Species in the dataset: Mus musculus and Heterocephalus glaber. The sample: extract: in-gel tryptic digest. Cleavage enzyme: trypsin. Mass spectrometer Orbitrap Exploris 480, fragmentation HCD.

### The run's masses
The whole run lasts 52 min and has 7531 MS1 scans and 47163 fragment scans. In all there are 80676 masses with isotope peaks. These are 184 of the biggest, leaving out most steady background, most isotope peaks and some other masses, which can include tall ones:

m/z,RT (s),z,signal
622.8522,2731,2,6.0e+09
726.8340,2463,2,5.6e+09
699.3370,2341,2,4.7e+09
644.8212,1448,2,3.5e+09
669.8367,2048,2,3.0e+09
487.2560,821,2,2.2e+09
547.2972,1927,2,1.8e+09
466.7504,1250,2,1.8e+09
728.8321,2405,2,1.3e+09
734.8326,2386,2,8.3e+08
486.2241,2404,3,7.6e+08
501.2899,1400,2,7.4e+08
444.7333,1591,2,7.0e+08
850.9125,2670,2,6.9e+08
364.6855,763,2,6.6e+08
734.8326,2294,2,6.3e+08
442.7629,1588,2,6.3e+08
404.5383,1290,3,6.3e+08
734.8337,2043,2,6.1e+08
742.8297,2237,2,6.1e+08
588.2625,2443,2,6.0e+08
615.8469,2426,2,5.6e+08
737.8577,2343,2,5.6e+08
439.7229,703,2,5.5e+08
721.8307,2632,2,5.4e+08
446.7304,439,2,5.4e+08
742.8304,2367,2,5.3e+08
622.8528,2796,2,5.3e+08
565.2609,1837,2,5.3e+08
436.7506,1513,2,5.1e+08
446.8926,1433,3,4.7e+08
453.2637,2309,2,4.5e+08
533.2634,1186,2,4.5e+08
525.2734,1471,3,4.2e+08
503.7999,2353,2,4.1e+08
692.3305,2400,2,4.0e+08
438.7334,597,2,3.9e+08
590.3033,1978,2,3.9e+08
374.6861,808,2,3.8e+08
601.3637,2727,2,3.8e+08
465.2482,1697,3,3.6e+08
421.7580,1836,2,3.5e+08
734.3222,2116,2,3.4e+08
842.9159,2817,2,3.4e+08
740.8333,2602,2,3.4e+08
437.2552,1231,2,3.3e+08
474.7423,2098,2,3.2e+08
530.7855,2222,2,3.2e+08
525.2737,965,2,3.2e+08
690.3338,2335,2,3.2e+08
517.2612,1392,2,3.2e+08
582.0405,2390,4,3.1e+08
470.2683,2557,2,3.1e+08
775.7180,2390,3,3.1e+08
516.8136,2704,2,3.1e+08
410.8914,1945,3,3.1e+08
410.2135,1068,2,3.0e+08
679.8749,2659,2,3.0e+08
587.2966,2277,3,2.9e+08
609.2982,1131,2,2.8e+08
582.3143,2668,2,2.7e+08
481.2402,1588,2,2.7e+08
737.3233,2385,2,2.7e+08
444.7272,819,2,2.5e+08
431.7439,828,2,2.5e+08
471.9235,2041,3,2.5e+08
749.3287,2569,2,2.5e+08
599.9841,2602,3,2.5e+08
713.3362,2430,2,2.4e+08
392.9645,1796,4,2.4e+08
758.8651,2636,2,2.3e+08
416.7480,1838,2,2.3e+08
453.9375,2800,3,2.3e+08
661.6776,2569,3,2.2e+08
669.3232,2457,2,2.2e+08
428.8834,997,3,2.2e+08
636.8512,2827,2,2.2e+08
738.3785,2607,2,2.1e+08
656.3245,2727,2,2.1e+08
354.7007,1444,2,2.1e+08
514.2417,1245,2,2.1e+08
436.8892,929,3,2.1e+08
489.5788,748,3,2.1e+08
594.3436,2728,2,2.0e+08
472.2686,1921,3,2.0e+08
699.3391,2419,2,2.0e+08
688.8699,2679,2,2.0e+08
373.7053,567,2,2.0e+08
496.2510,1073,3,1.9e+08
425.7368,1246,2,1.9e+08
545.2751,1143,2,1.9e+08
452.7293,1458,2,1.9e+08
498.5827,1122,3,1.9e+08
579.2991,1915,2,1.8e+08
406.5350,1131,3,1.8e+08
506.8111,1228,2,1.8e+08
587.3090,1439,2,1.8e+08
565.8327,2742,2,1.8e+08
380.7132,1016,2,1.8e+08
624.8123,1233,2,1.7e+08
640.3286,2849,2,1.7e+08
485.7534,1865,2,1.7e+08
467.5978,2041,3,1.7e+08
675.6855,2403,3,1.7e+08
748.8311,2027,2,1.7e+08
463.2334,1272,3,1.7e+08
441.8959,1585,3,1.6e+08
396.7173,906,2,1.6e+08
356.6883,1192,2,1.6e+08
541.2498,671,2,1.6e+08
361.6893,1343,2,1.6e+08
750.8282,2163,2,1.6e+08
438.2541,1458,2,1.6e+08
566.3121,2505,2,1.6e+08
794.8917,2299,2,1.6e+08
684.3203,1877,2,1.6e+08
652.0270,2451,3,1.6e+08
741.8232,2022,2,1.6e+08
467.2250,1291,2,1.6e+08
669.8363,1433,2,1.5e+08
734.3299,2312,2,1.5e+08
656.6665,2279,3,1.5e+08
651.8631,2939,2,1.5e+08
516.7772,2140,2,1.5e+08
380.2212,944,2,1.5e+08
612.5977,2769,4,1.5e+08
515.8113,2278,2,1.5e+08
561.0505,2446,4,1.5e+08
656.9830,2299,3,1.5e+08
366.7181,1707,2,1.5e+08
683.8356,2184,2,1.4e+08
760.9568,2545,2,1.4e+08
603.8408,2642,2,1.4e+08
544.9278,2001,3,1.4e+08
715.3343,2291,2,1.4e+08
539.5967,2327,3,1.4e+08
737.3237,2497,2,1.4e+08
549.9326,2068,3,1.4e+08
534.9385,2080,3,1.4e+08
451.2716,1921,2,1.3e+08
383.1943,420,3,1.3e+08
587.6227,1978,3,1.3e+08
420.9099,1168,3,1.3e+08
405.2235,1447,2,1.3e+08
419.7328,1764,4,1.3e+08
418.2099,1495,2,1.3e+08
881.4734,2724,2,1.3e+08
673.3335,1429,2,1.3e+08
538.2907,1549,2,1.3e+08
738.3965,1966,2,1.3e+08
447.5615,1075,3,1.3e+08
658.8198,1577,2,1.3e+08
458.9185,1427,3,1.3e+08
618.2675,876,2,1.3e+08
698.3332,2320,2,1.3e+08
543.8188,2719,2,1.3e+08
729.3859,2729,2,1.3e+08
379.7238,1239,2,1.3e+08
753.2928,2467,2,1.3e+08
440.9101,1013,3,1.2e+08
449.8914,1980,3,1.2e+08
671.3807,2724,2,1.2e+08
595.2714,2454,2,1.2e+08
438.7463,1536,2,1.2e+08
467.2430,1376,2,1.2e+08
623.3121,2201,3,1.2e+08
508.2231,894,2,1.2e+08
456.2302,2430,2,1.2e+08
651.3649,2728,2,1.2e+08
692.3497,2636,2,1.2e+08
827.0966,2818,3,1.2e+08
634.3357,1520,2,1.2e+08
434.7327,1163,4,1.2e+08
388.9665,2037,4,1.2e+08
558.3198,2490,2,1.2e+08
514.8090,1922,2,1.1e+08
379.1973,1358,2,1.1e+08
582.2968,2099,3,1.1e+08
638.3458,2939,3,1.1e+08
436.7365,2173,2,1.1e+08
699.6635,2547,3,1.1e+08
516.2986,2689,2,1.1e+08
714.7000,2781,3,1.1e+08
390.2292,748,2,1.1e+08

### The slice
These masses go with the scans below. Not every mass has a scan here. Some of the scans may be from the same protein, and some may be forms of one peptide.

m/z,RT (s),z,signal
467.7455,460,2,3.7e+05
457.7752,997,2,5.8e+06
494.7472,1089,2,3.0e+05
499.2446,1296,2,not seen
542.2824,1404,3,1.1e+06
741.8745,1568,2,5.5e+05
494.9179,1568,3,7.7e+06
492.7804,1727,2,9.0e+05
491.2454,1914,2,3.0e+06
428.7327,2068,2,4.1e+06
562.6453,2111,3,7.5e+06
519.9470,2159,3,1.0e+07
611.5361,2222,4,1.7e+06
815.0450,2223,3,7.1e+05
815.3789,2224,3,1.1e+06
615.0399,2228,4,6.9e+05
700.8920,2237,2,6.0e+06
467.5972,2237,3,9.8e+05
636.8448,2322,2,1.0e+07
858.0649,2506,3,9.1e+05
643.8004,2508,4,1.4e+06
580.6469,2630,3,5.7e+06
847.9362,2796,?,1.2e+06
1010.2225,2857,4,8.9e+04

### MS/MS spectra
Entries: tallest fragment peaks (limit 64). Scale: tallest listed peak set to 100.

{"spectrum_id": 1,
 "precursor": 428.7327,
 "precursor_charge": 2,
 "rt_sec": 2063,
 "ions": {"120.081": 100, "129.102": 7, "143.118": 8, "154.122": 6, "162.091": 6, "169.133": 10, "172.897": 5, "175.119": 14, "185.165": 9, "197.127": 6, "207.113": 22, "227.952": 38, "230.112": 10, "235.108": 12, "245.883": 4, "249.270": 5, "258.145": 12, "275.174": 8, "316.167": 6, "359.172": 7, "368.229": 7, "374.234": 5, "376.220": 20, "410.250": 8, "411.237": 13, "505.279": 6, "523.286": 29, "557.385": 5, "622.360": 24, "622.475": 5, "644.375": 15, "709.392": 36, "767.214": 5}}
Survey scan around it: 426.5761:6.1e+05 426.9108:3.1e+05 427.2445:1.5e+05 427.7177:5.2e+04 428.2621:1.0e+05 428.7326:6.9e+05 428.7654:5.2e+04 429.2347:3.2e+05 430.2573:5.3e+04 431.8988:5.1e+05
Assignments:
120.081 → imm F
129.102 → y1-H2O
207.113 → a2
230.112 → TQ internal
235.108 → b2
258.145 → y2-NH3
275.174 → y2
316.167 → b3-H2O
376.220 → y3
505.279 → y4-H2O
523.286 → y4
622.360 → y5
709.392 → y6
Match: FSVFTQK (99%)
From: Cytochrome P450 1A (GW7_12191, G5BEE9, Heterocephalus glaber)

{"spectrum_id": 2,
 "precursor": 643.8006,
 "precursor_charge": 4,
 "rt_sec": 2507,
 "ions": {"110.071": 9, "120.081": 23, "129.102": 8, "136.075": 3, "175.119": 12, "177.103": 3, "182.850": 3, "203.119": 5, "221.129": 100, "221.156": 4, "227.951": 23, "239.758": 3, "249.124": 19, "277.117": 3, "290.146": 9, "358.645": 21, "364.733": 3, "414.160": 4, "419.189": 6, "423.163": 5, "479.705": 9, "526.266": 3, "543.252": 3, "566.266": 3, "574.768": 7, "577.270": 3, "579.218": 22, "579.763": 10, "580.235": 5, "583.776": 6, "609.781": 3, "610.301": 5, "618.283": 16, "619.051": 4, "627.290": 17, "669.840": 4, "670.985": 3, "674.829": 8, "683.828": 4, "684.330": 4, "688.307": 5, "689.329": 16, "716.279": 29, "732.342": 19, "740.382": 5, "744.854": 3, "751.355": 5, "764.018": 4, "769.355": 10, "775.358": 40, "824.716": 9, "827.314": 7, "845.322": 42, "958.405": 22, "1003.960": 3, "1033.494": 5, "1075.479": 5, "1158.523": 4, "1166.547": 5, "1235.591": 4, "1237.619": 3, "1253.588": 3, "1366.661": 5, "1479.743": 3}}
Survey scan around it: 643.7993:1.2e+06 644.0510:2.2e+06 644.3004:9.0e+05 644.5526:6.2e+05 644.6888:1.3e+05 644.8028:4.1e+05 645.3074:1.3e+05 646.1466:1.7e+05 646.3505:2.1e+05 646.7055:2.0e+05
Assignments:
110.071 → imm H
120.081 → imm F
175.119 → y1
221.129 → a2
249.124 → b2
277.117 → FE internal
290.146 → y2
358.645 → y5²⁺
414.160 → y6-H2O²⁺
419.189 → y3
423.163 → y6²⁺
479.705 → y7²⁺
543.252 → b9²⁺
579.218 → y4
579.763 → y9²⁺
689.329 → y17³⁺
716.279 → y5
732.342 → y18³⁺
751.355 → b13²⁺
775.358 → y19³⁺
827.314 → y6-H2O
845.322 → y6
958.405 → y7
1033.494 → y17²⁺
1158.523 → y9
Match: TFEEGHIRDITDSLIEHC(+57.02)EDR (99%)
From: Cytochrome P450 1A (GW7_12191, G5BEE9, Heterocephalus glaber)

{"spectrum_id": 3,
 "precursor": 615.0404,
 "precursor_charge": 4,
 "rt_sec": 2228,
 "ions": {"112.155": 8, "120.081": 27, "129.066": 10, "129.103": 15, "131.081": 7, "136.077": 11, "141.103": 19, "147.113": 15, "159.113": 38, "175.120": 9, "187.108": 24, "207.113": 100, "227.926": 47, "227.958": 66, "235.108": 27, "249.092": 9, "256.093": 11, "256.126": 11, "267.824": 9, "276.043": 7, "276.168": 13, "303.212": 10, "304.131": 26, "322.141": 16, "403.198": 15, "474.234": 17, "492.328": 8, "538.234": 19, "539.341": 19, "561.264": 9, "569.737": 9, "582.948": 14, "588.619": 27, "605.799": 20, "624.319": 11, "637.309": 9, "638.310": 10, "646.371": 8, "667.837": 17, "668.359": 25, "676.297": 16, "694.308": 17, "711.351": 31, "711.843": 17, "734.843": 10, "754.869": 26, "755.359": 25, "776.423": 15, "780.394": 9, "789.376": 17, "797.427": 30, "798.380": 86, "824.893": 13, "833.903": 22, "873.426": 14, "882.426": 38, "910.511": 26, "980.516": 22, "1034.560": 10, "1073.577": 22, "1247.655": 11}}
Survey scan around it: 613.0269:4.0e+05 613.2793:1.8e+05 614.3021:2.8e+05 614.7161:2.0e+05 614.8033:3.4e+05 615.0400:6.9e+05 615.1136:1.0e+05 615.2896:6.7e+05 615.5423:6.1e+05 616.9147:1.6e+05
Assignments:
120.081 → imm F
129.103 → y1-H2O
136.077 → imm Y
147.113 → y1
159.113 → SV-CO internal
187.108 → SV internal
207.113 → a2
235.108 → b2
303.212 → y2
304.131 → b3-H2O
322.141 → b3
403.198 → b4-H2O
474.234 → b5-H2O
538.234 → SC(+71.04)YL internal
539.341 → y4
561.264 → b6-H2O
588.619 → y15³⁺
624.319 → y9²⁺
667.837 → y10²⁺
676.297 → b7-H2O
694.308 → b7
711.351 → y11²⁺
754.869 → y12²⁺
780.394 → y6-NH3
789.376 → y13-H2O²⁺
797.427 → y6
798.380 → y13²⁺
824.893 → y14-H2O²⁺
833.903 → y14²⁺
873.426 → y15-H2O²⁺
882.426 → y15²⁺
910.511 → y7
1073.577 → y8
Match: SFSVASDPASSSSC(+71.04)YLEEHVRK (90%)
From: Cytochrome P450 1A (GW7_12191, G5BEE9, Heterocephalus glaber)

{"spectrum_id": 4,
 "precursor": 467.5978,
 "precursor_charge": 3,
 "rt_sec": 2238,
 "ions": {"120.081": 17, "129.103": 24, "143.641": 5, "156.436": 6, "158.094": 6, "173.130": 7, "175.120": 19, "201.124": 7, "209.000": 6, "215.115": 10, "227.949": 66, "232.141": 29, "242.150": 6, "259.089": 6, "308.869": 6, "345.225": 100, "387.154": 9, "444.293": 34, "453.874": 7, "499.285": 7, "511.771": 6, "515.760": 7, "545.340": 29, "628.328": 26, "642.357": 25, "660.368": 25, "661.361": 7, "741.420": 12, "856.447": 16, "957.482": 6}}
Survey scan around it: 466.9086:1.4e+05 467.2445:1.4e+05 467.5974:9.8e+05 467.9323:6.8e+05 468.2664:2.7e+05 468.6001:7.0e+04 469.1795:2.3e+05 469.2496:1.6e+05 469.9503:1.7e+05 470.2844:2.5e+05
Assignments:
158.094 → y1-NH3
173.130 → TV-CO internal
175.120 → y1
201.124 → TV internal
215.115 → y2-NH3
232.141 → y2
242.150 → IQ internal
345.225 → y3
387.154 → QEE internal
444.293 → y4
499.285 → b4
545.340 → y5
628.328 → b5
642.357 → y6-H2O
660.368 → y6
741.420 → b6
856.447 → b7
957.482 → b8
Match: KIQEELDTVIGR (99%)
From: Cytochrome P450 1A (GW7_12191, G5BEE9, Heterocephalus glaber)

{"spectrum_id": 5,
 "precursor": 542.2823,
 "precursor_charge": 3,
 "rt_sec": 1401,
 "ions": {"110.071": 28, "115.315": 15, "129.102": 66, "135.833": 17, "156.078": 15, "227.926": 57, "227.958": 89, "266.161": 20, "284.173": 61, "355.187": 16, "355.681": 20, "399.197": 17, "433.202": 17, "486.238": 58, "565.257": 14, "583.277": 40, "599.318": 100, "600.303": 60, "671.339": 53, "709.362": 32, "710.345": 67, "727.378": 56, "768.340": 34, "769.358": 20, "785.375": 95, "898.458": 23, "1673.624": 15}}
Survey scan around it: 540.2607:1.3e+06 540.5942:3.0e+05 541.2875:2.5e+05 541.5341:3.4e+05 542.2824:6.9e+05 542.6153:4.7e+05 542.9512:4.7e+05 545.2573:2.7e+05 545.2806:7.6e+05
Assignments:
110.071 → imm H
129.102 → y1-H2O
266.161 → y2-H2O
284.173 → y2
355.187 → y6-H2O²⁺
355.681 → y6-NH3²⁺
399.197 → y3
486.238 → y4
583.277 → b5-NH3
599.318 → y5
600.303 → b5
671.339 → b6
709.362 → y6-H2O
710.345 → y6-NH3
727.378 → y6
785.375 → b7
898.458 → b8
Match: KLDENANIQLSDHK (99%)
From: Cytochrome P450 1A (GW7_12191, G5BEE9, Heterocephalus glaber)

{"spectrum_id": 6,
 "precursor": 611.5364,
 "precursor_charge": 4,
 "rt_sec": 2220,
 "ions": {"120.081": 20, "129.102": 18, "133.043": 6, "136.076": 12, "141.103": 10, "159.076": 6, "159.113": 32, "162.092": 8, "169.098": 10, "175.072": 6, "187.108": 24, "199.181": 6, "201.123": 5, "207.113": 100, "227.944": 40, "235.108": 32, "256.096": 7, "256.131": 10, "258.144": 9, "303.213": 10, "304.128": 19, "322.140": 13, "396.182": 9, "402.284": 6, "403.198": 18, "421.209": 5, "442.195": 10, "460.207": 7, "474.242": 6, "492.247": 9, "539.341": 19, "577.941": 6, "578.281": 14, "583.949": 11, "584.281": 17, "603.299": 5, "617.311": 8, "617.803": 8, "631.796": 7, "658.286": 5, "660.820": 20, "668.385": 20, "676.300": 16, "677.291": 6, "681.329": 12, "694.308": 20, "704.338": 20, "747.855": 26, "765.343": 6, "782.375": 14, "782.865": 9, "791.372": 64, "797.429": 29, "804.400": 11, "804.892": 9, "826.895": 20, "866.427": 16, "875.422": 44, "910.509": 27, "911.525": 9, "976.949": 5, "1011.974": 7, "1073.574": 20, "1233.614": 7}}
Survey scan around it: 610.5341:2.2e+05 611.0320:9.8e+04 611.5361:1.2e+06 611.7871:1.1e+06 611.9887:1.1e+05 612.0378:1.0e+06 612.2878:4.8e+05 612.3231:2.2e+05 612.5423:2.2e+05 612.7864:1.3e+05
Compared with scan 3, the neutral mass is about 14.02 Da lighter. The peaks in common include scan 3's b2, b3, b7, y2, y4, y6, y7 and y8. Shifted by that mass, divided by the ion's charge: scan 3's y9²⁺ to 617.311, y10²⁺ to 660.820, y11²⁺ to 704.338, y12²⁺ to 747.855, y14²⁺ to 826.895.
Assignments:
120.081 → imm F
129.102 → y1-H2O
133.043 → imm C(cam)
136.076 → imm Y
141.103 → PA-CO internal
159.076 → AS internal
159.113 → SV-CO internal
169.098 → PA internal
175.072 → SS internal
187.108 → SV internal
207.113 → a2
235.108 → b2
256.131 → PAS internal
258.144 → SVA internal
303.213 → y2
304.128 → b3-H2O
322.140 → b3
402.284 → y3
403.198 → b4-H2O
421.209 → b4
474.242 → b5-H2O
492.247 → b5
539.341 → y4
583.949 → y15³⁺
584.281 → y15³⁺ 13C
617.311 → y9²⁺
660.820 → y10²⁺
668.385 → y5
676.300 → b7-H2O
694.308 → b7
704.338 → y11²⁺
747.855 → y12²⁺
782.375 → y13-H2O²⁺
782.865 → y13-NH3²⁺
791.372 → b8
797.429 → y6
826.895 → y14²⁺
866.427 → y15-H2O²⁺
875.422 → y15²⁺
910.509 → y7
1011.974 → y18²⁺
1073.574 → y8
1233.614 → y9
Match: SFSVASDPASSSSC(+57.02)YLEEHVRK (99%)
From: Cytochrome P450 1A (GW7_12191, G5BEE9, Heterocephalus glaber)

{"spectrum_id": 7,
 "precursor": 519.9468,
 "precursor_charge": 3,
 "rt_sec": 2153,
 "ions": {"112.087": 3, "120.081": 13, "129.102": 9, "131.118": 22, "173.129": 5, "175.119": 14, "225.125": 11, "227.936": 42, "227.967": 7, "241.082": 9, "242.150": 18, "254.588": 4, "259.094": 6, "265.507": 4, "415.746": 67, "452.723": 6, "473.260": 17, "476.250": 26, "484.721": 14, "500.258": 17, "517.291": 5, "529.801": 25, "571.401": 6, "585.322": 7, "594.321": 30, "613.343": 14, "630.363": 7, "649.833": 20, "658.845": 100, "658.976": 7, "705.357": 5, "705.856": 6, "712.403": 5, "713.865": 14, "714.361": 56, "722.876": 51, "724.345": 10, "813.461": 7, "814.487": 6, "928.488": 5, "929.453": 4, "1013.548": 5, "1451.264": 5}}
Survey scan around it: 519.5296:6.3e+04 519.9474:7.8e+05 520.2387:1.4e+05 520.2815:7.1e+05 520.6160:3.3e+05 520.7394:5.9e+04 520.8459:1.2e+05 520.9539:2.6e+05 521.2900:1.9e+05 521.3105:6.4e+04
Assignments:
112.087 → imm R-NH3
175.119 → y1
225.125 → b2-NH3
241.082 → EE-H2O internal
242.150 → b2
259.094 → EE internal
415.746 → y7²⁺
473.260 → y8²⁺
500.258 → y4-NH3
529.801 → y9²⁺
585.322 → y10-H2O²⁺
594.321 → y10²⁺
613.343 → y5-NH3
630.363 → y5
649.833 → y11-H2O²⁺
658.845 → y11²⁺
713.865 → y12-H2O²⁺
714.361 → y12-NH3²⁺
722.876 → y12²⁺
813.461 → y7-NH3
928.488 → y8-NH3
Match: IQEELDTVIGRER (99%)
From: Cytochrome P450 1A (GW7_12191, G5BEE9, Heterocephalus glaber)

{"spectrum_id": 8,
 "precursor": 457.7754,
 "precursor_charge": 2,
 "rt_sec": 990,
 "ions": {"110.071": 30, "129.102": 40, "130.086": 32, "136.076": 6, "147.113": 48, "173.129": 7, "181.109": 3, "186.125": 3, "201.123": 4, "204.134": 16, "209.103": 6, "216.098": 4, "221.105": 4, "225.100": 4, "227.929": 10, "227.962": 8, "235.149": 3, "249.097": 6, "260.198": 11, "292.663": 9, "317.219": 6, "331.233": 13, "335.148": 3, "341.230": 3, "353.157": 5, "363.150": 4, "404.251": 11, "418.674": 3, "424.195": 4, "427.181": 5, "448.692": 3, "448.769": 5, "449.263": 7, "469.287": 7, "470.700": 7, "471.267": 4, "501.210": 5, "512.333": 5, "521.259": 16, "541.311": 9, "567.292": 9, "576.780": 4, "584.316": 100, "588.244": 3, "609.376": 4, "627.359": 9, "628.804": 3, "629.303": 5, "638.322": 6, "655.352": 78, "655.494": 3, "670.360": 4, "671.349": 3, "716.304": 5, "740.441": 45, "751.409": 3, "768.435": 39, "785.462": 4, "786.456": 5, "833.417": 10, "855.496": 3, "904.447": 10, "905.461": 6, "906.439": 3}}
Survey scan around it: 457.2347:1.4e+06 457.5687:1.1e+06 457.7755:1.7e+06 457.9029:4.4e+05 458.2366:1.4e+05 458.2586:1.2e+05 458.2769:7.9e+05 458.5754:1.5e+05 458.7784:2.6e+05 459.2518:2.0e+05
Assignments:
129.102 → y1-H2O
130.086 → y1-NH3
147.113 → y1
235.149 → b4²⁺
260.198 → y2
292.663 → b5²⁺
331.233 → y3
341.230 → b3
448.769 → precursor-H2O²⁺
449.263 → precursor-NH3²⁺
469.287 → b4
567.292 → b5-NH3
584.316 → b5
627.359 → a6
638.322 → b6-NH3
655.352 → b6
740.441 → y7-H2O
751.409 → b7-NH3
768.435 → b7
Match: RLAQDALK (98%)
From: Cytochrome P450 1A (GW7_12191, G5BEE9, Heterocephalus glaber)
Further peaks fit a co-eluting peptide: LSQHAYEHSLGK, 3+, precursor 457.23. Ions: b2 201.123, y2 204.134, y3 317.219, y4 404.251, y5 541.311, y7 833.417

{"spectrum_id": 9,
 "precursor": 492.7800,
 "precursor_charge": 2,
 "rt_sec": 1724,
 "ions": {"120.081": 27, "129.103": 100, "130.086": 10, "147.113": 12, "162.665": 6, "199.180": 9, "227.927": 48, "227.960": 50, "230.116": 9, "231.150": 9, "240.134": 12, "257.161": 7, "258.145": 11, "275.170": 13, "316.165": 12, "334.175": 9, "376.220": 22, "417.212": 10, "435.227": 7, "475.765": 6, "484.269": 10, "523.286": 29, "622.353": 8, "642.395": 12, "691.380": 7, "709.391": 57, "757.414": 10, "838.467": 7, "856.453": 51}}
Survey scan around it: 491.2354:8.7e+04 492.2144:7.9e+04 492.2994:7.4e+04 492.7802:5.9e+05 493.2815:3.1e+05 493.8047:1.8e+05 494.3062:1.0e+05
Compared with scan 1, the neutral mass is about 128.09 Da heavier. The peaks in common include that scan's y2, y3, y4, y5 and y6.
Assignments:
120.081 → imm F
129.103 → y1-H2O
130.086 → y1-NH3
147.113 → y1
257.161 → y2-H2O
258.145 → y2-NH3
275.170 → y2
316.165 → FSV-H2O internal
334.175 → FSV internal
376.220 → y3
484.269 → precursor-NH3²⁺
523.286 → y4
622.353 → y5
691.380 → y6-H2O
709.391 → y6
856.453 → y7
Match: KFSVFTQK (99%)
From: Cytochrome P450 1A (GW7_12191, G5BEE9, Heterocephalus glaber)

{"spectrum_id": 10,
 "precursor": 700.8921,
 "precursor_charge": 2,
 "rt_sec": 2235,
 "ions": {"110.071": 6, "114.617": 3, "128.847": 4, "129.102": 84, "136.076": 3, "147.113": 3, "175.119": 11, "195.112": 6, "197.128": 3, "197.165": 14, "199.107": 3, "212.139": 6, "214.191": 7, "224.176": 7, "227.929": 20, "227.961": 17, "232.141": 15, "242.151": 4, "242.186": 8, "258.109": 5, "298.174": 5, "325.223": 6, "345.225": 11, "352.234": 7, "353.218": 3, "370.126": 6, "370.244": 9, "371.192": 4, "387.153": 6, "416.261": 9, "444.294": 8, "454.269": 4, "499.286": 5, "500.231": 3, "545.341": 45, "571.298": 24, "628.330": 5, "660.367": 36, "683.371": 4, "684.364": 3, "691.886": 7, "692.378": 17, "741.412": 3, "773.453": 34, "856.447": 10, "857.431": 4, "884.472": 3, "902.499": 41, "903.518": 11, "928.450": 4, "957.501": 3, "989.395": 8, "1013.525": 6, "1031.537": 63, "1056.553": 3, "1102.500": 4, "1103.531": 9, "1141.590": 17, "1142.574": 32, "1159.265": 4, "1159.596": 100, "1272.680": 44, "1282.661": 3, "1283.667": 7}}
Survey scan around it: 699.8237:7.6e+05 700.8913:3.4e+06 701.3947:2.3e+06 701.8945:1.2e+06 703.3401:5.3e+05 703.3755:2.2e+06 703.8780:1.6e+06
The same neutral mass as scan 4, at another charge and at about the same time. Shared peaks include that scan's b7, b8, y1, y2, y3, y4, y5 and y6.
Assignments:
175.119 → y1
214.191 → a2
224.176 → b2-H2O
232.141 → y2
242.151 → IQ internal
242.186 → b2
258.109 → QE internal
345.225 → y3
352.234 → b3-H2O
353.218 → b3-NH3
370.244 → b3
371.192 → IQE internal
387.153 → QEE internal
444.294 → y4
499.286 → b4
545.341 → y5
571.298 → y10-H2O²⁺
628.330 → b5
660.367 → y6
691.886 → precursor-H2O²⁺
692.378 → precursor-NH3²⁺
741.412 → b6
773.453 → y7
856.447 → b7
902.499 → y8
957.501 → b8
1013.525 → y9-H2O
1031.537 → y9
1056.553 → b9
1141.590 → y10-H2O
1142.574 → y10-NH3
1159.596 → y10
1272.680 → y11
Match: KIQEELDTVIGR (99%)
From: Cytochrome P450 1A (GW7_12191, G5BEE9, Heterocephalus glaber)

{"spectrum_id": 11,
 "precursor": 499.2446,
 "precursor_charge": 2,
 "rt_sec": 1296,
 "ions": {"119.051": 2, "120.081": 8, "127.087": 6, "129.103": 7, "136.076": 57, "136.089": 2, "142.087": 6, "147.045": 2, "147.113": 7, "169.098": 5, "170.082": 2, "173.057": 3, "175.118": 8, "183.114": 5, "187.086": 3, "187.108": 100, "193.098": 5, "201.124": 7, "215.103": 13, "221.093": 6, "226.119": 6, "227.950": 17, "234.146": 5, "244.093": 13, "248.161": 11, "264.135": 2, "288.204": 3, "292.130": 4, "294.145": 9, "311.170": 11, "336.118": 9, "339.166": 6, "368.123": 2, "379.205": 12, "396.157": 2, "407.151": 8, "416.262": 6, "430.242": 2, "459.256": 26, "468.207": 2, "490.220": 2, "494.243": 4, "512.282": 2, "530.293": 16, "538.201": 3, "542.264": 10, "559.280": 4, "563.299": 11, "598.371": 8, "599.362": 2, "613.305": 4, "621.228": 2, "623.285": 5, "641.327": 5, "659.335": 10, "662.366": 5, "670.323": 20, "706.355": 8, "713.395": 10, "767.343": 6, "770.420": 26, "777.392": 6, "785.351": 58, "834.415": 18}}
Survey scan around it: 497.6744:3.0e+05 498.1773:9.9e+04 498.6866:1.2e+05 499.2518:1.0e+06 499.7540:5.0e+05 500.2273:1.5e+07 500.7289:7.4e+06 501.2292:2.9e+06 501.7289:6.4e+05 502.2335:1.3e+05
Assignments:
136.076 → imm Y
175.118 → y1
193.098 → a2
221.093 → b2
288.204 → y2
336.118 → b3
416.262 → y3
563.299 → y4
598.371 → y5-CH4SO
662.366 → y5
713.395 → y6-CH4SO
770.420 → y7-CH4SO
777.392 → y6
834.415 → y7
Match: YGDVM(+15.99)QIR (99%)
From: Cytochrome P450 1A (GW7_12191, G5BEE9, Heterocephalus glaber)
Further peaks fit a co-eluting peptide: DVDGAYMTK, 2+, precursor 500.23. Ions: y1 147.113, b2 215.103, y2 248.161, y4 542.264, y5 613.305, y6 670.323, y7 785.351

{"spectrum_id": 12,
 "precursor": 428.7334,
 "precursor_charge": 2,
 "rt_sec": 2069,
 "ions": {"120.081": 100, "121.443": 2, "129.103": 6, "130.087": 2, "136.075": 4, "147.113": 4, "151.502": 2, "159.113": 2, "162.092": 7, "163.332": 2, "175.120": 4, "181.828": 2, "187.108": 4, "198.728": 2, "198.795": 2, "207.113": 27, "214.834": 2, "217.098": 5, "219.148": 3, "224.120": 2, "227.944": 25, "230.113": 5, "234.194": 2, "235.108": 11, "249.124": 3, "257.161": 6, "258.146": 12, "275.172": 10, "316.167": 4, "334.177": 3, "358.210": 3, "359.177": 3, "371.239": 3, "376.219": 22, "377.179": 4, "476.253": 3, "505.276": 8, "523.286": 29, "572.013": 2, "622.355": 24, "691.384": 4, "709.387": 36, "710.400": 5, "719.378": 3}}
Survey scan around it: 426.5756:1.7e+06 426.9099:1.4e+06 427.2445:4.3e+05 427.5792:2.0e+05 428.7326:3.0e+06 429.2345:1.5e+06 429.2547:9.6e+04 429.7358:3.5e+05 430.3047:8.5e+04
The same precursor as scan 1 and at about the same time. Recurring here: that scan's b2, y2, y3, y4, y5 and y6.
Assignments:
120.081 → imm F
129.103 → y1-H2O
130.087 → y1-NH3
147.113 → y1
159.113 → SV-CO internal
187.108 → SV internal
207.113 → a2
217.098 → b2-H2O
230.113 → TQ internal
235.108 → b2
249.124 → FT internal
257.161 → y2-H2O
258.146 → y2-NH3
275.172 → y2
316.167 → b3-H2O
334.177 → b3
358.210 → y3-H2O
376.219 → y3
377.179 → FTQ internal
476.253 → VFTQ internal
505.276 → y4-H2O
523.286 → y4
622.355 → y5
691.384 → y6-H2O
709.387 → y6
Match: FSVFTQK (99%)
From: Cytochrome P450 1A (GW7_12191, G5BEE9, Heterocephalus glaber)

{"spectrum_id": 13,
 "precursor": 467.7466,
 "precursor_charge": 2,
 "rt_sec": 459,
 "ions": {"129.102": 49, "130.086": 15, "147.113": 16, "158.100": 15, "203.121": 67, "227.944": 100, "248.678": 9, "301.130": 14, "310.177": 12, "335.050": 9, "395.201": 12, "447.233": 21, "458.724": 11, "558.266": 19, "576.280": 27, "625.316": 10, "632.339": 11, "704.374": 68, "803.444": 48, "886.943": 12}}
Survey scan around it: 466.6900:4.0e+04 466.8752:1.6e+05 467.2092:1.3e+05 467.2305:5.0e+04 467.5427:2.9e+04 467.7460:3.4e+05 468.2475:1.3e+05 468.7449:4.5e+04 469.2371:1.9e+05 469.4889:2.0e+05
Assignments:
129.102 → y1-H2O
130.086 → y1-NH3
147.113 → y1
203.121 → a2
301.130 → HY internal
310.177 → y2
447.233 → y3
558.266 → y4-H2O
576.280 → y4
625.316 → b5
704.374 → y5
803.444 → y6
Match: MVKEHYK (99%)
From: Cytochrome P450 1A (GW7_12191, G5BEE9, Heterocephalus glaber)

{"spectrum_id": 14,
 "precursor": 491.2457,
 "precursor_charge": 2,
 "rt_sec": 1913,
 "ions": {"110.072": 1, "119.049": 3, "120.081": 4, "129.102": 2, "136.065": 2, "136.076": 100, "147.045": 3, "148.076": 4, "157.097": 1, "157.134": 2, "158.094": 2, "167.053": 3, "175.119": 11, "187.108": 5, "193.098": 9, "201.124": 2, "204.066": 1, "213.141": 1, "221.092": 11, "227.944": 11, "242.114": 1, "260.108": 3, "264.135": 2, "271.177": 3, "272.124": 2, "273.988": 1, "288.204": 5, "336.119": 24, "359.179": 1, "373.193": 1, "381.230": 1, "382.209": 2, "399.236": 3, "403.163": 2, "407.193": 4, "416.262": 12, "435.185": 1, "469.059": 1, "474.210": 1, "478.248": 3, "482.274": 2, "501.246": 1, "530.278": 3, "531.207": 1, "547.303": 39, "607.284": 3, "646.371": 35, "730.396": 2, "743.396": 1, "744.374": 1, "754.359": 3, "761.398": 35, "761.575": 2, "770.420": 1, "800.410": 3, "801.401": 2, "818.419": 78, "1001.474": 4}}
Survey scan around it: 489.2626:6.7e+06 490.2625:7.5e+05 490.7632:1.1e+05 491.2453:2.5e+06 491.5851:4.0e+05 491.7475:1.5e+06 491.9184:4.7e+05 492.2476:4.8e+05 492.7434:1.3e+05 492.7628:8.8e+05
Relative to scan 11, the neutral mass is about 16.00 Da lighter. Recurring here: that scan's b2, b3, y1, y2 and y3. Moved by the same mass: scan 11's y4 to 547.303, y5 to 646.371, y6 to 761.398, y7 to 818.419.
Assignments:
136.076 → imm Y
158.094 → y1-NH3
175.119 → y1
193.098 → a2
221.092 → b2
260.108 → MQ internal
271.177 → y2-NH3
272.124 → GDV internal
288.204 → y2
336.119 → b3
373.193 → MQI internal
399.236 → y3-NH3
403.163 → GDVM internal
407.193 → a4
416.262 → y3
435.185 → b4
530.278 → y4-NH3
547.303 → y4
646.371 → y5
744.374 → y6-NH3
761.398 → y6
800.410 → y7-H2O
801.401 → y7-NH3
818.419 → y7
Match: YGDVMQIR (99%)
From: Cytochrome P450 1A (GW7_12191, G5BEE9, Heterocephalus glaber)

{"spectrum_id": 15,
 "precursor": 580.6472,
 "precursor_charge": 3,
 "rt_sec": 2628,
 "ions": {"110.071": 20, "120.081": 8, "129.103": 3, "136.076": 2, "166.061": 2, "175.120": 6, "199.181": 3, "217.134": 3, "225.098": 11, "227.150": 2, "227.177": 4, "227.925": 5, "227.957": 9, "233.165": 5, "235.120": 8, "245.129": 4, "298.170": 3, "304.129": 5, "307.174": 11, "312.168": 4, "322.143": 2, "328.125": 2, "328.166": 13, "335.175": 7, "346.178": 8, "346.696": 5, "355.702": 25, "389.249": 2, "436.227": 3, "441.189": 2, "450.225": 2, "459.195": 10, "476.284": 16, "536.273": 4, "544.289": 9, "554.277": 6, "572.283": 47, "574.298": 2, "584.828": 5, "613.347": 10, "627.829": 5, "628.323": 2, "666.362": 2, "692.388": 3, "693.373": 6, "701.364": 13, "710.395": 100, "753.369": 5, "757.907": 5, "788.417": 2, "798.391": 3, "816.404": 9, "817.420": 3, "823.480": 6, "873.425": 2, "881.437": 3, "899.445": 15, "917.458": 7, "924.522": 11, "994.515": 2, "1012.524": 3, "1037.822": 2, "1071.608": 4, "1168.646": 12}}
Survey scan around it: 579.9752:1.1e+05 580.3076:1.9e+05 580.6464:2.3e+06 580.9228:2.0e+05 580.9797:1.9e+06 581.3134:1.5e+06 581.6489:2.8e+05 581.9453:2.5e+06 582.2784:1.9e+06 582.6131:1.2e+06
Assignments:
110.071 → imm H
120.081 → imm F
175.120 → y1
217.134 → PF-CO internal
225.098 → b2
235.120 → PH internal
245.129 → PF internal
298.170 → y5-H2O²⁺
304.129 → SSF-H2O internal
307.174 → y5²⁺
322.143 → SSF internal
328.166 → PFT-H2O internal
335.175 → b6²⁺
346.178 → PFT internal
346.696 → y6-H2O²⁺
355.702 → y6²⁺
389.249 → y3
441.189 → b4-H2O
450.225 → b8-H2O²⁺
459.195 → b4
476.284 → y4
544.289 → a5
554.277 → b5-H2O
572.283 → b5
584.828 → y10²⁺
613.347 → y5
692.388 → y6-H2O
693.373 → y6-NH3
710.395 → y6
798.391 → b7-H2O
816.404 → b7
823.480 → y7
899.445 → b8-H2O
917.458 → b8
924.522 → y8
1012.524 → b9-H2O
1071.608 → y9
1168.646 → y10
Match: HSSFLPFTIPHSTIR (99%)
From: Cytochrome P450 1A (GW7_12191, G5BEE9, Heterocephalus glaber)

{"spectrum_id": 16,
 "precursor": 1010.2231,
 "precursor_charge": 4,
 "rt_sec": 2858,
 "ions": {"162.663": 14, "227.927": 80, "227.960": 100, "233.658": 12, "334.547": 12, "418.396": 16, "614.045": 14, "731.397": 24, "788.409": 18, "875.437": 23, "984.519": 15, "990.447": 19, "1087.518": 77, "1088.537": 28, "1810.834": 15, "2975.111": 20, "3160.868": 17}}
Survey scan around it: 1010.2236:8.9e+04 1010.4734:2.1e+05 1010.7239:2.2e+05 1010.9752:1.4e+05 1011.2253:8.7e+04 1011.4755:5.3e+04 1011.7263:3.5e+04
Assignments:
731.397 → y6
788.409 → y7
875.437 → y8
990.447 → y9
1087.518 → y10
Match: QADDFKGRPDLYSFTLISDGQSM(+15.99)TFNPDSGPVW(+31.99)AAR (35%)
From: Cytochrome P450 1A (GW7_12191, G5BEE9, Heterocephalus glaber), if the peptide is right

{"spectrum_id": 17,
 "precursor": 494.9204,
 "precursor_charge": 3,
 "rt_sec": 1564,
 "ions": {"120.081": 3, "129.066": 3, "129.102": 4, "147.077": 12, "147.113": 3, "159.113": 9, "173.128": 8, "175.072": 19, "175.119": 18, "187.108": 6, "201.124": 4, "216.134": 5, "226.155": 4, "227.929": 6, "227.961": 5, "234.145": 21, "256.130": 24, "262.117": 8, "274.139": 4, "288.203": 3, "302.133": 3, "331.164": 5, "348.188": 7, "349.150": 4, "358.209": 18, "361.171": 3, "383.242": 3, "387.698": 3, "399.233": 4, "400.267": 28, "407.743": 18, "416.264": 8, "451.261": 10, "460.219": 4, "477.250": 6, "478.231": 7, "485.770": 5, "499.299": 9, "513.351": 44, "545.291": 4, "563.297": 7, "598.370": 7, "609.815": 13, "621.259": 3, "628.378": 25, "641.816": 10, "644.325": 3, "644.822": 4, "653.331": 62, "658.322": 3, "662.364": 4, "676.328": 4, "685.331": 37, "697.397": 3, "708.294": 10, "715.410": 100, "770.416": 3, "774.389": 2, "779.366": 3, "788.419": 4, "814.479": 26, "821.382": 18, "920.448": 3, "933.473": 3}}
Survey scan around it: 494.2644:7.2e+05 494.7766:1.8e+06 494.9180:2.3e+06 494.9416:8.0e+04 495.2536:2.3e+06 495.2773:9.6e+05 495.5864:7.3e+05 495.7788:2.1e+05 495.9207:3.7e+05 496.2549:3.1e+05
Against scan 11, the neutral mass is about 485.26 Da heavier. The peaks in common include that scan's y1, y2, y3, y4 and y5. Shifted by that mass: that scan's b3 to 821.382 (b7 here).
Assignments:
173.128 → a2
175.119 → y1
201.124 → b2
288.203 → y2
399.233 → y3-NH3
416.264 → y3
499.299 → y4-CH4SO
545.291 → y4-H2O
563.297 → y4
598.370 → y5-CH4SO
609.815 → y10-CH4SO²⁺
641.816 → y10²⁺
653.331 → y11-CH4SO²⁺
662.364 → y5
676.328 → y11-H2O²⁺
685.331 → y11²⁺
770.416 → y7-CH4SO
821.382 → b7
920.448 → b8
Match: LSERYGDVM(+15.99)QIR (99%)
From: Cytochrome P450 1A (GW7_12191, G5BEE9, Heterocephalus glaber)

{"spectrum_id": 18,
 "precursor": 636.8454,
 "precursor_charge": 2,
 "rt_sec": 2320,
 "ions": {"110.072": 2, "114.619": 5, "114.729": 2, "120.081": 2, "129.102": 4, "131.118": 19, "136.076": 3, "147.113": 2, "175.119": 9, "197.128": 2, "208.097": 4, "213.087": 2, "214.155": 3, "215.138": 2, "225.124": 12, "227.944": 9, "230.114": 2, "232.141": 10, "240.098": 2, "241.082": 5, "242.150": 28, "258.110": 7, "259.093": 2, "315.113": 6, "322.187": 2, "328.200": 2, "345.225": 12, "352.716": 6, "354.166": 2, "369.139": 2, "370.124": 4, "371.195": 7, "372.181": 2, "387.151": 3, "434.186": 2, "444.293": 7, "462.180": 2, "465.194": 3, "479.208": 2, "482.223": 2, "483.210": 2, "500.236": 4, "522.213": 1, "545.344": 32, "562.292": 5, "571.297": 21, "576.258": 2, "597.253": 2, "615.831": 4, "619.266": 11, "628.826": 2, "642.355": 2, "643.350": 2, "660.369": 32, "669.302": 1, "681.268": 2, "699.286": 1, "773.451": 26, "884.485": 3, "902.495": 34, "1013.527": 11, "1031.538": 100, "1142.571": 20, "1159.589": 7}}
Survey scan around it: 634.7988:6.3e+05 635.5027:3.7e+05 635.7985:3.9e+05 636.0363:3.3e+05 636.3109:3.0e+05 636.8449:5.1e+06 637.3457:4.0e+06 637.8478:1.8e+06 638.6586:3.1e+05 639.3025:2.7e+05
Against scan 10, this peptide measures about 128.09 Da lighter. The peaks in common include that scan's y3, y4, y5, y6, y7, y8, y9 and y10. Shifted by that mass: that scan's b3 to 242.150 (b2 here), b4 to 371.195 (b3 here), b5 to 500.236 (b4 here).
Assignments:
175.119 → y1
214.155 → a2
225.124 → b2-NH3
230.114 → QE-CO internal
232.141 → y2
240.098 → QE-H2O internal
241.082 → EE-H2O internal
242.150 → b2
258.110 → QE internal
259.093 → EE internal
328.200 → y3-NH3
345.225 → y3
354.166 → b3-NH3
369.139 → QEE-H2O internal
371.195 → b3
387.151 → QEE internal
444.293 → y4
482.223 → b4-H2O
483.210 → b4-NH3
500.236 → b4
545.344 → y5
571.297 → y10-H2O²⁺
642.355 → y6-H2O
660.369 → y6
773.451 → y7
884.485 → y8-H2O
902.495 → y8
1013.527 → y9-H2O
1031.538 → y9
1142.571 → y10-NH3
1159.589 → y10
Match: IQEELDTVIGR (99%)
From: Cytochrome P450 1A (GW7_12191, G5BEE9, Heterocephalus glaber)

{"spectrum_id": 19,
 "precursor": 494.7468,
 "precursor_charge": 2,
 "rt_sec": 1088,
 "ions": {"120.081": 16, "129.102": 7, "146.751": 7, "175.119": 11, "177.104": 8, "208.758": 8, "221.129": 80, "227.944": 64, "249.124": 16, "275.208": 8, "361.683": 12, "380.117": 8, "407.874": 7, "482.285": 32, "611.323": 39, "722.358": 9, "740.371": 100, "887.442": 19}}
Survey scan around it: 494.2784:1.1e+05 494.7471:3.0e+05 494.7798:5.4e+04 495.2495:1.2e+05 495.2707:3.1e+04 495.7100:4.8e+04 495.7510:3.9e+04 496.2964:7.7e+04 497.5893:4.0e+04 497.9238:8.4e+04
Assignments:
120.081 → imm F
175.119 → y1
221.129 → a2
249.124 → b2
361.683 → y6-H2O²⁺
482.285 → y4
611.323 → y5
722.358 → y6-H2O
740.371 → y6
887.442 → y7
Match: TFEEGHIR (99%)
From: Cytochrome P450 1A (GW7_12191, G5BEE9, Heterocephalus glaber)

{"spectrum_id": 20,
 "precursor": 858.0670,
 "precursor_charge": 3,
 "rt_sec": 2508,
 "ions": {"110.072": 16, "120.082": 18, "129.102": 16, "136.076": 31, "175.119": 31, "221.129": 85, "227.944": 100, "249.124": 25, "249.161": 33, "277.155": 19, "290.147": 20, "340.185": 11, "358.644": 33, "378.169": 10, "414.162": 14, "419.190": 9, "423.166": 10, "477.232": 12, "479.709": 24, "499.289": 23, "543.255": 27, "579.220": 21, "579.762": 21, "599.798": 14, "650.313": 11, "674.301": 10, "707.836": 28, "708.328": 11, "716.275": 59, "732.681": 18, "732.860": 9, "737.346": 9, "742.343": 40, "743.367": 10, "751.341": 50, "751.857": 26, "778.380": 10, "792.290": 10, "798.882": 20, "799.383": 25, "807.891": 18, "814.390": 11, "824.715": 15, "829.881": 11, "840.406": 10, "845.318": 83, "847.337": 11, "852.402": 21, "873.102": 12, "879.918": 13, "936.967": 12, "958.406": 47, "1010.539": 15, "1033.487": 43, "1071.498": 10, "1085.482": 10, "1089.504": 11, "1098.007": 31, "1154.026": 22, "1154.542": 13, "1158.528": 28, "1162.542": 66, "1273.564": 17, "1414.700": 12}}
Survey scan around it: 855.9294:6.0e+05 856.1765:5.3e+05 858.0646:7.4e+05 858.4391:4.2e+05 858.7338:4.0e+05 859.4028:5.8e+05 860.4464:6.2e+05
Same neutral mass as scan 2, at another charge and at about the same time. The peaks in common include that scan's y5²⁺, y6, y6²⁺, y7, y7²⁺, y9, y9²⁺ and y17²⁺.
Assignments:
110.072 → imm H
120.082 → imm F
175.119 → y1
221.129 → a2
249.124 → b2
290.147 → y2
358.644 → y5²⁺
378.169 → b3
414.162 → y6-H2O²⁺
419.190 → y3
423.166 → y6²⁺
477.232 → b8-NH3²⁺
479.709 → y7²⁺
543.255 → b9²⁺
579.220 → y4
579.762 → y9²⁺
599.798 → b10²⁺
650.313 → b11²⁺
707.836 → b12²⁺
716.275 → y5
742.343 → b13-H2O²⁺
751.341 → b13²⁺
798.882 → b14-H2O²⁺
799.383 → b14-NH3²⁺
807.891 → b14²⁺
845.318 → y6
852.402 → precursor-NH3³⁺
879.918 → y14²⁺
958.406 → y7
1033.487 → y17²⁺
1071.498 → y8
1085.482 → b9
1089.504 → y18-NH3²⁺
1098.007 → y18²⁺
1154.026 → y19-NH3²⁺
1158.528 → y9
1162.542 → y19²⁺
1273.564 → y10
Match: TFEEGHIRDITDSLIEHC(+57.02)EDR (99%)
From: Cytochrome P450 1A (GW7_12191, G5BEE9, Heterocephalus glaber)

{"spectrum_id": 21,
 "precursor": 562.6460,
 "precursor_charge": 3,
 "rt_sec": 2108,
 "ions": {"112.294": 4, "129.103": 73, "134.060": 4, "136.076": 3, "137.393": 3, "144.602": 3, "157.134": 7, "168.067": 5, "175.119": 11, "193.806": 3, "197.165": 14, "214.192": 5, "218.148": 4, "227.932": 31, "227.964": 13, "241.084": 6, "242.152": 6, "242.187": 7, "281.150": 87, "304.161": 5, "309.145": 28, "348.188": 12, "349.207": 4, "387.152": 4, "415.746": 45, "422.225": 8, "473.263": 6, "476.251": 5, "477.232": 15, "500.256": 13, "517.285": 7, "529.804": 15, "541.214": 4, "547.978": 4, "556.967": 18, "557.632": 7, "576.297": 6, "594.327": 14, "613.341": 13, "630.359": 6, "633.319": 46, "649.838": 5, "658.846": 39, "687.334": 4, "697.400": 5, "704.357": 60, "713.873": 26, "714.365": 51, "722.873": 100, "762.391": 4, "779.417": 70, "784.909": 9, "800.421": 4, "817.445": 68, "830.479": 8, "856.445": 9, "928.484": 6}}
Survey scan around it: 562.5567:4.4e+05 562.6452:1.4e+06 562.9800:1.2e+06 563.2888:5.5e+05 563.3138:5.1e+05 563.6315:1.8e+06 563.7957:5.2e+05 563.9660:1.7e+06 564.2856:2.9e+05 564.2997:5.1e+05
Against scan 7, this peptide measures about 128.10 Da heavier. The peaks in common include that scan's y1, y7²⁺, y8²⁺, y9²⁺, y10²⁺, y11²⁺ and y12²⁺.
Assignments:
175.119 → y1
214.192 → a2
242.152 → IQ internal
242.187 → b2
304.161 → y2
387.152 → QEE internal
415.746 → y7²⁺
473.263 → y8²⁺
500.256 → y4-NH3
517.285 → y4
529.804 → y9²⁺
556.967 → precursor-NH3³⁺
594.327 → y10²⁺
613.341 → y5-NH3
649.838 → y11-H2O²⁺
658.846 → y11²⁺
713.873 → y12-H2O²⁺
714.365 → y12-NH3²⁺
722.873 → y12²⁺
779.417 → y13²⁺
830.479 → y7
856.445 → b7
928.484 → y8-NH3
Match: KIQEELDTVIGRER (99%)
From: Cytochrome P450 1A (GW7_12191, G5BEE9, Heterocephalus glaber)

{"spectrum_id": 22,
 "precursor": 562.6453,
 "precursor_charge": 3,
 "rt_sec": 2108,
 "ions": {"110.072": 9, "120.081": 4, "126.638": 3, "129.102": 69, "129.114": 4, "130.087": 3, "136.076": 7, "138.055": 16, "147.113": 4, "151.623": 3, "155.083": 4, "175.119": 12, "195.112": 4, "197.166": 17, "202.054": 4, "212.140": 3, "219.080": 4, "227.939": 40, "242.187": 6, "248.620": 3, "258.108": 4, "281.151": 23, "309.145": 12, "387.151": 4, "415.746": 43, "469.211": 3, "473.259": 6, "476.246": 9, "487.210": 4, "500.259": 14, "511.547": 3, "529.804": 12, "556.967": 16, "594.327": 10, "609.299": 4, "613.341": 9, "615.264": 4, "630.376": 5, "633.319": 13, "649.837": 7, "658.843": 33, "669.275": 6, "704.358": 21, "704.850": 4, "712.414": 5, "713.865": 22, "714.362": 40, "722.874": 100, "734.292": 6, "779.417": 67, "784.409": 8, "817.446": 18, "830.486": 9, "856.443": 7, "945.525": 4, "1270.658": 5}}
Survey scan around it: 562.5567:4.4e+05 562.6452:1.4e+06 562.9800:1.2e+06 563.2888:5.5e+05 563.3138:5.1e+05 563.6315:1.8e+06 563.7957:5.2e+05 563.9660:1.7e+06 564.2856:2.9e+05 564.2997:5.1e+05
Same precursor as scan 21 and at about the same time. Recurring here: that scan's y7, y7²⁺, y8²⁺, y9²⁺, y10²⁺, y11²⁺, y12²⁺ and y13²⁺.
Assignments:
129.114 → imm R
175.119 → y1
242.187 → b2
258.108 → QE internal
387.151 → QEE internal
415.746 → y7²⁺
473.259 → y8²⁺
500.259 → y4-NH3
529.804 → y9²⁺
556.967 → precursor-NH3³⁺
594.327 → y10²⁺
613.341 → y5-NH3
630.376 → y5
649.837 → y11-H2O²⁺
658.843 → y11²⁺
712.414 → y6-NH3
713.865 → y12-H2O²⁺
714.362 → y12-NH3²⁺
722.874 → y12²⁺
779.417 → y13²⁺
830.486 → y7
856.443 → b7
Match: KIQEELDTVIGRER (99%)
From: Cytochrome P450 1A (GW7_12191, G5BEE9, Heterocephalus glaber)

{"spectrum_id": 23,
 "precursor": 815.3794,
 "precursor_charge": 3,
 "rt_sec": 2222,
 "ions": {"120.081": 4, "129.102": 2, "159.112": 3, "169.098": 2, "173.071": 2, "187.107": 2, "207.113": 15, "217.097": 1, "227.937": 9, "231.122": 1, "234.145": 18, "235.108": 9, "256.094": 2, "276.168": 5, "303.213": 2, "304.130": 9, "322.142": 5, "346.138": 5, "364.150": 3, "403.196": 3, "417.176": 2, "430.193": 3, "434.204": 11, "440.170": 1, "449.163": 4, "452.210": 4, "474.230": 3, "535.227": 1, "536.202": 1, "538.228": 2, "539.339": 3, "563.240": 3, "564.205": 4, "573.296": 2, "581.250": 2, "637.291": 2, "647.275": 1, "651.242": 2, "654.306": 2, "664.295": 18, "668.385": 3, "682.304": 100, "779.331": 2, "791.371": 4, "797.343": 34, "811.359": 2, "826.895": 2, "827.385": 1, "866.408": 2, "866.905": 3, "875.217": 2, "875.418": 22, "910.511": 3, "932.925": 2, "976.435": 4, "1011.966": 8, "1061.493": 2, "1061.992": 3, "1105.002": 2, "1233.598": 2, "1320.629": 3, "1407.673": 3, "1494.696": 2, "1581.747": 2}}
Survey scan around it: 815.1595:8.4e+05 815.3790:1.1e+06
Assignments:
120.081 → imm F
129.102 → y1-H2O
207.113 → a2
217.097 → b2-H2O
235.108 → b2
303.213 → y2
304.130 → b3-H2O
322.142 → b3
403.196 → b4-H2O
430.193 → PASSS internal
474.230 → b5-H2O
539.339 → y4
668.385 → y5
791.371 → b8
826.895 → y14²⁺
866.408 → y15-H2O²⁺
866.905 → y15-NH3²⁺
875.418 → y15²⁺
910.511 → y7
932.925 → y16²⁺
976.435 → y17²⁺
1011.966 → y18²⁺
1061.493 → y19²⁺
1061.992 → y19²⁺ 13C
1105.002 → y20²⁺
1233.598 → y9
1320.629 → y10
1407.673 → y11
1494.696 → y12
1581.747 → y13
Match: SFSVASDPASSSSC(+57.02)YLEEHVRK as its M+1 isotope (99%)
From: Cytochrome P450 1A (GW7_12191, G5BEE9, Heterocephalus glaber)

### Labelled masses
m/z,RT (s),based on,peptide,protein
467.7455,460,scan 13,MVKEHYK,Cytochrome P450 1A (G5BEE9)
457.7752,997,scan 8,RLAQDALK,Cytochrome P450 1A (G5BEE9)
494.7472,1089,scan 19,TFEEGHIR,Cytochrome P450 1A (G5BEE9)
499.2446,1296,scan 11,YGDVM(+15.99)QIR,Cytochrome P450 1A (G5BEE9)
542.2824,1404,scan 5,KLDENANIQLSDHK,Cytochrome P450 1A (G5BEE9)
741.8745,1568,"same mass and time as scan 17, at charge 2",LSERYGDVM(+15.99)QIR,Cytochrome P450 1A (G5BEE9)
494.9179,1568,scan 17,LSERYGDVM(+15.99)QIR,Cytochrome P450 1A (G5BEE9)
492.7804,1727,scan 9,KFSVFTQK,Cytochrome P450 1A (G5BEE9)
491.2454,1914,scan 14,YGDVMQIR,Cytochrome P450 1A (G5BEE9)
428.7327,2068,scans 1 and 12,FSVFTQK,Cytochrome P450 1A (G5BEE9)
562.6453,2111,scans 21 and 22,KIQEELDTVIGRER,Cytochrome P450 1A (G5BEE9)
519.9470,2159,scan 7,IQEELDTVIGRER,Cytochrome P450 1A (G5BEE9)
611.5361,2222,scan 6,SFSVASDPASSSSC(+57.02)YLEEHVRK,Cytochrome P450 1A (G5BEE9)
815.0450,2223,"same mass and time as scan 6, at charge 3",SFSVASDPASSSSC(+57.02)YLEEHVRK,Cytochrome P450 1A (G5BEE9)
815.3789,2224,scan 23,SFSVASDPASSSSC(+57.02)YLEEHVRK as its M+1 isotope,Cytochrome P450 1A (G5BEE9)
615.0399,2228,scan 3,SFSVASDPASSSSC(+71.04)YLEEHVRK,Cytochrome P450 1A (G5BEE9)
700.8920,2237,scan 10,KIQEELDTVIGR,Cytochrome P450 1A (G5BEE9)
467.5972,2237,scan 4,KIQEELDTVIGR,Cytochrome P450 1A (G5BEE9)
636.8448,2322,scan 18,IQEELDTVIGR,Cytochrome P450 1A (G5BEE9)
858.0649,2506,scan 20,TFEEGHIRDITDSLIEHC(+57.02)EDR,Cytochrome P450 1A (G5BEE9)
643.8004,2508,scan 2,TFEEGHIRDITDSLIEHC(+57.02)EDR,Cytochrome P450 1A (G5BEE9)
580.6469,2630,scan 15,HSSFLPFTIPHSTIR,Cytochrome P450 1A (G5BEE9)
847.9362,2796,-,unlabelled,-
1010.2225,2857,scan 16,QADDFKGRPDLYSFTLISDGQSM(+15.99)TFNPDSGPVW(+31.99)AAR (only a guess),"Cytochrome P450 1A (G5BEE9), if the peptide is right"

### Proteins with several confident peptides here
- Scans 1, 2, 3, 4, 5, 6, 7, 8, 9, 10, 11, 12, 13, 14, 15, 17, 18, 19, 20, 21, 22 and 23: 15 peptides of Cytochrome P450 1A (GW7_12191, G5BEE9, Heterocephalus glaber). These scans cover residues 57-68, 127-156, 248-297, 333-346 and 369-383 of its 506 residues. Scan 16 may belong here too.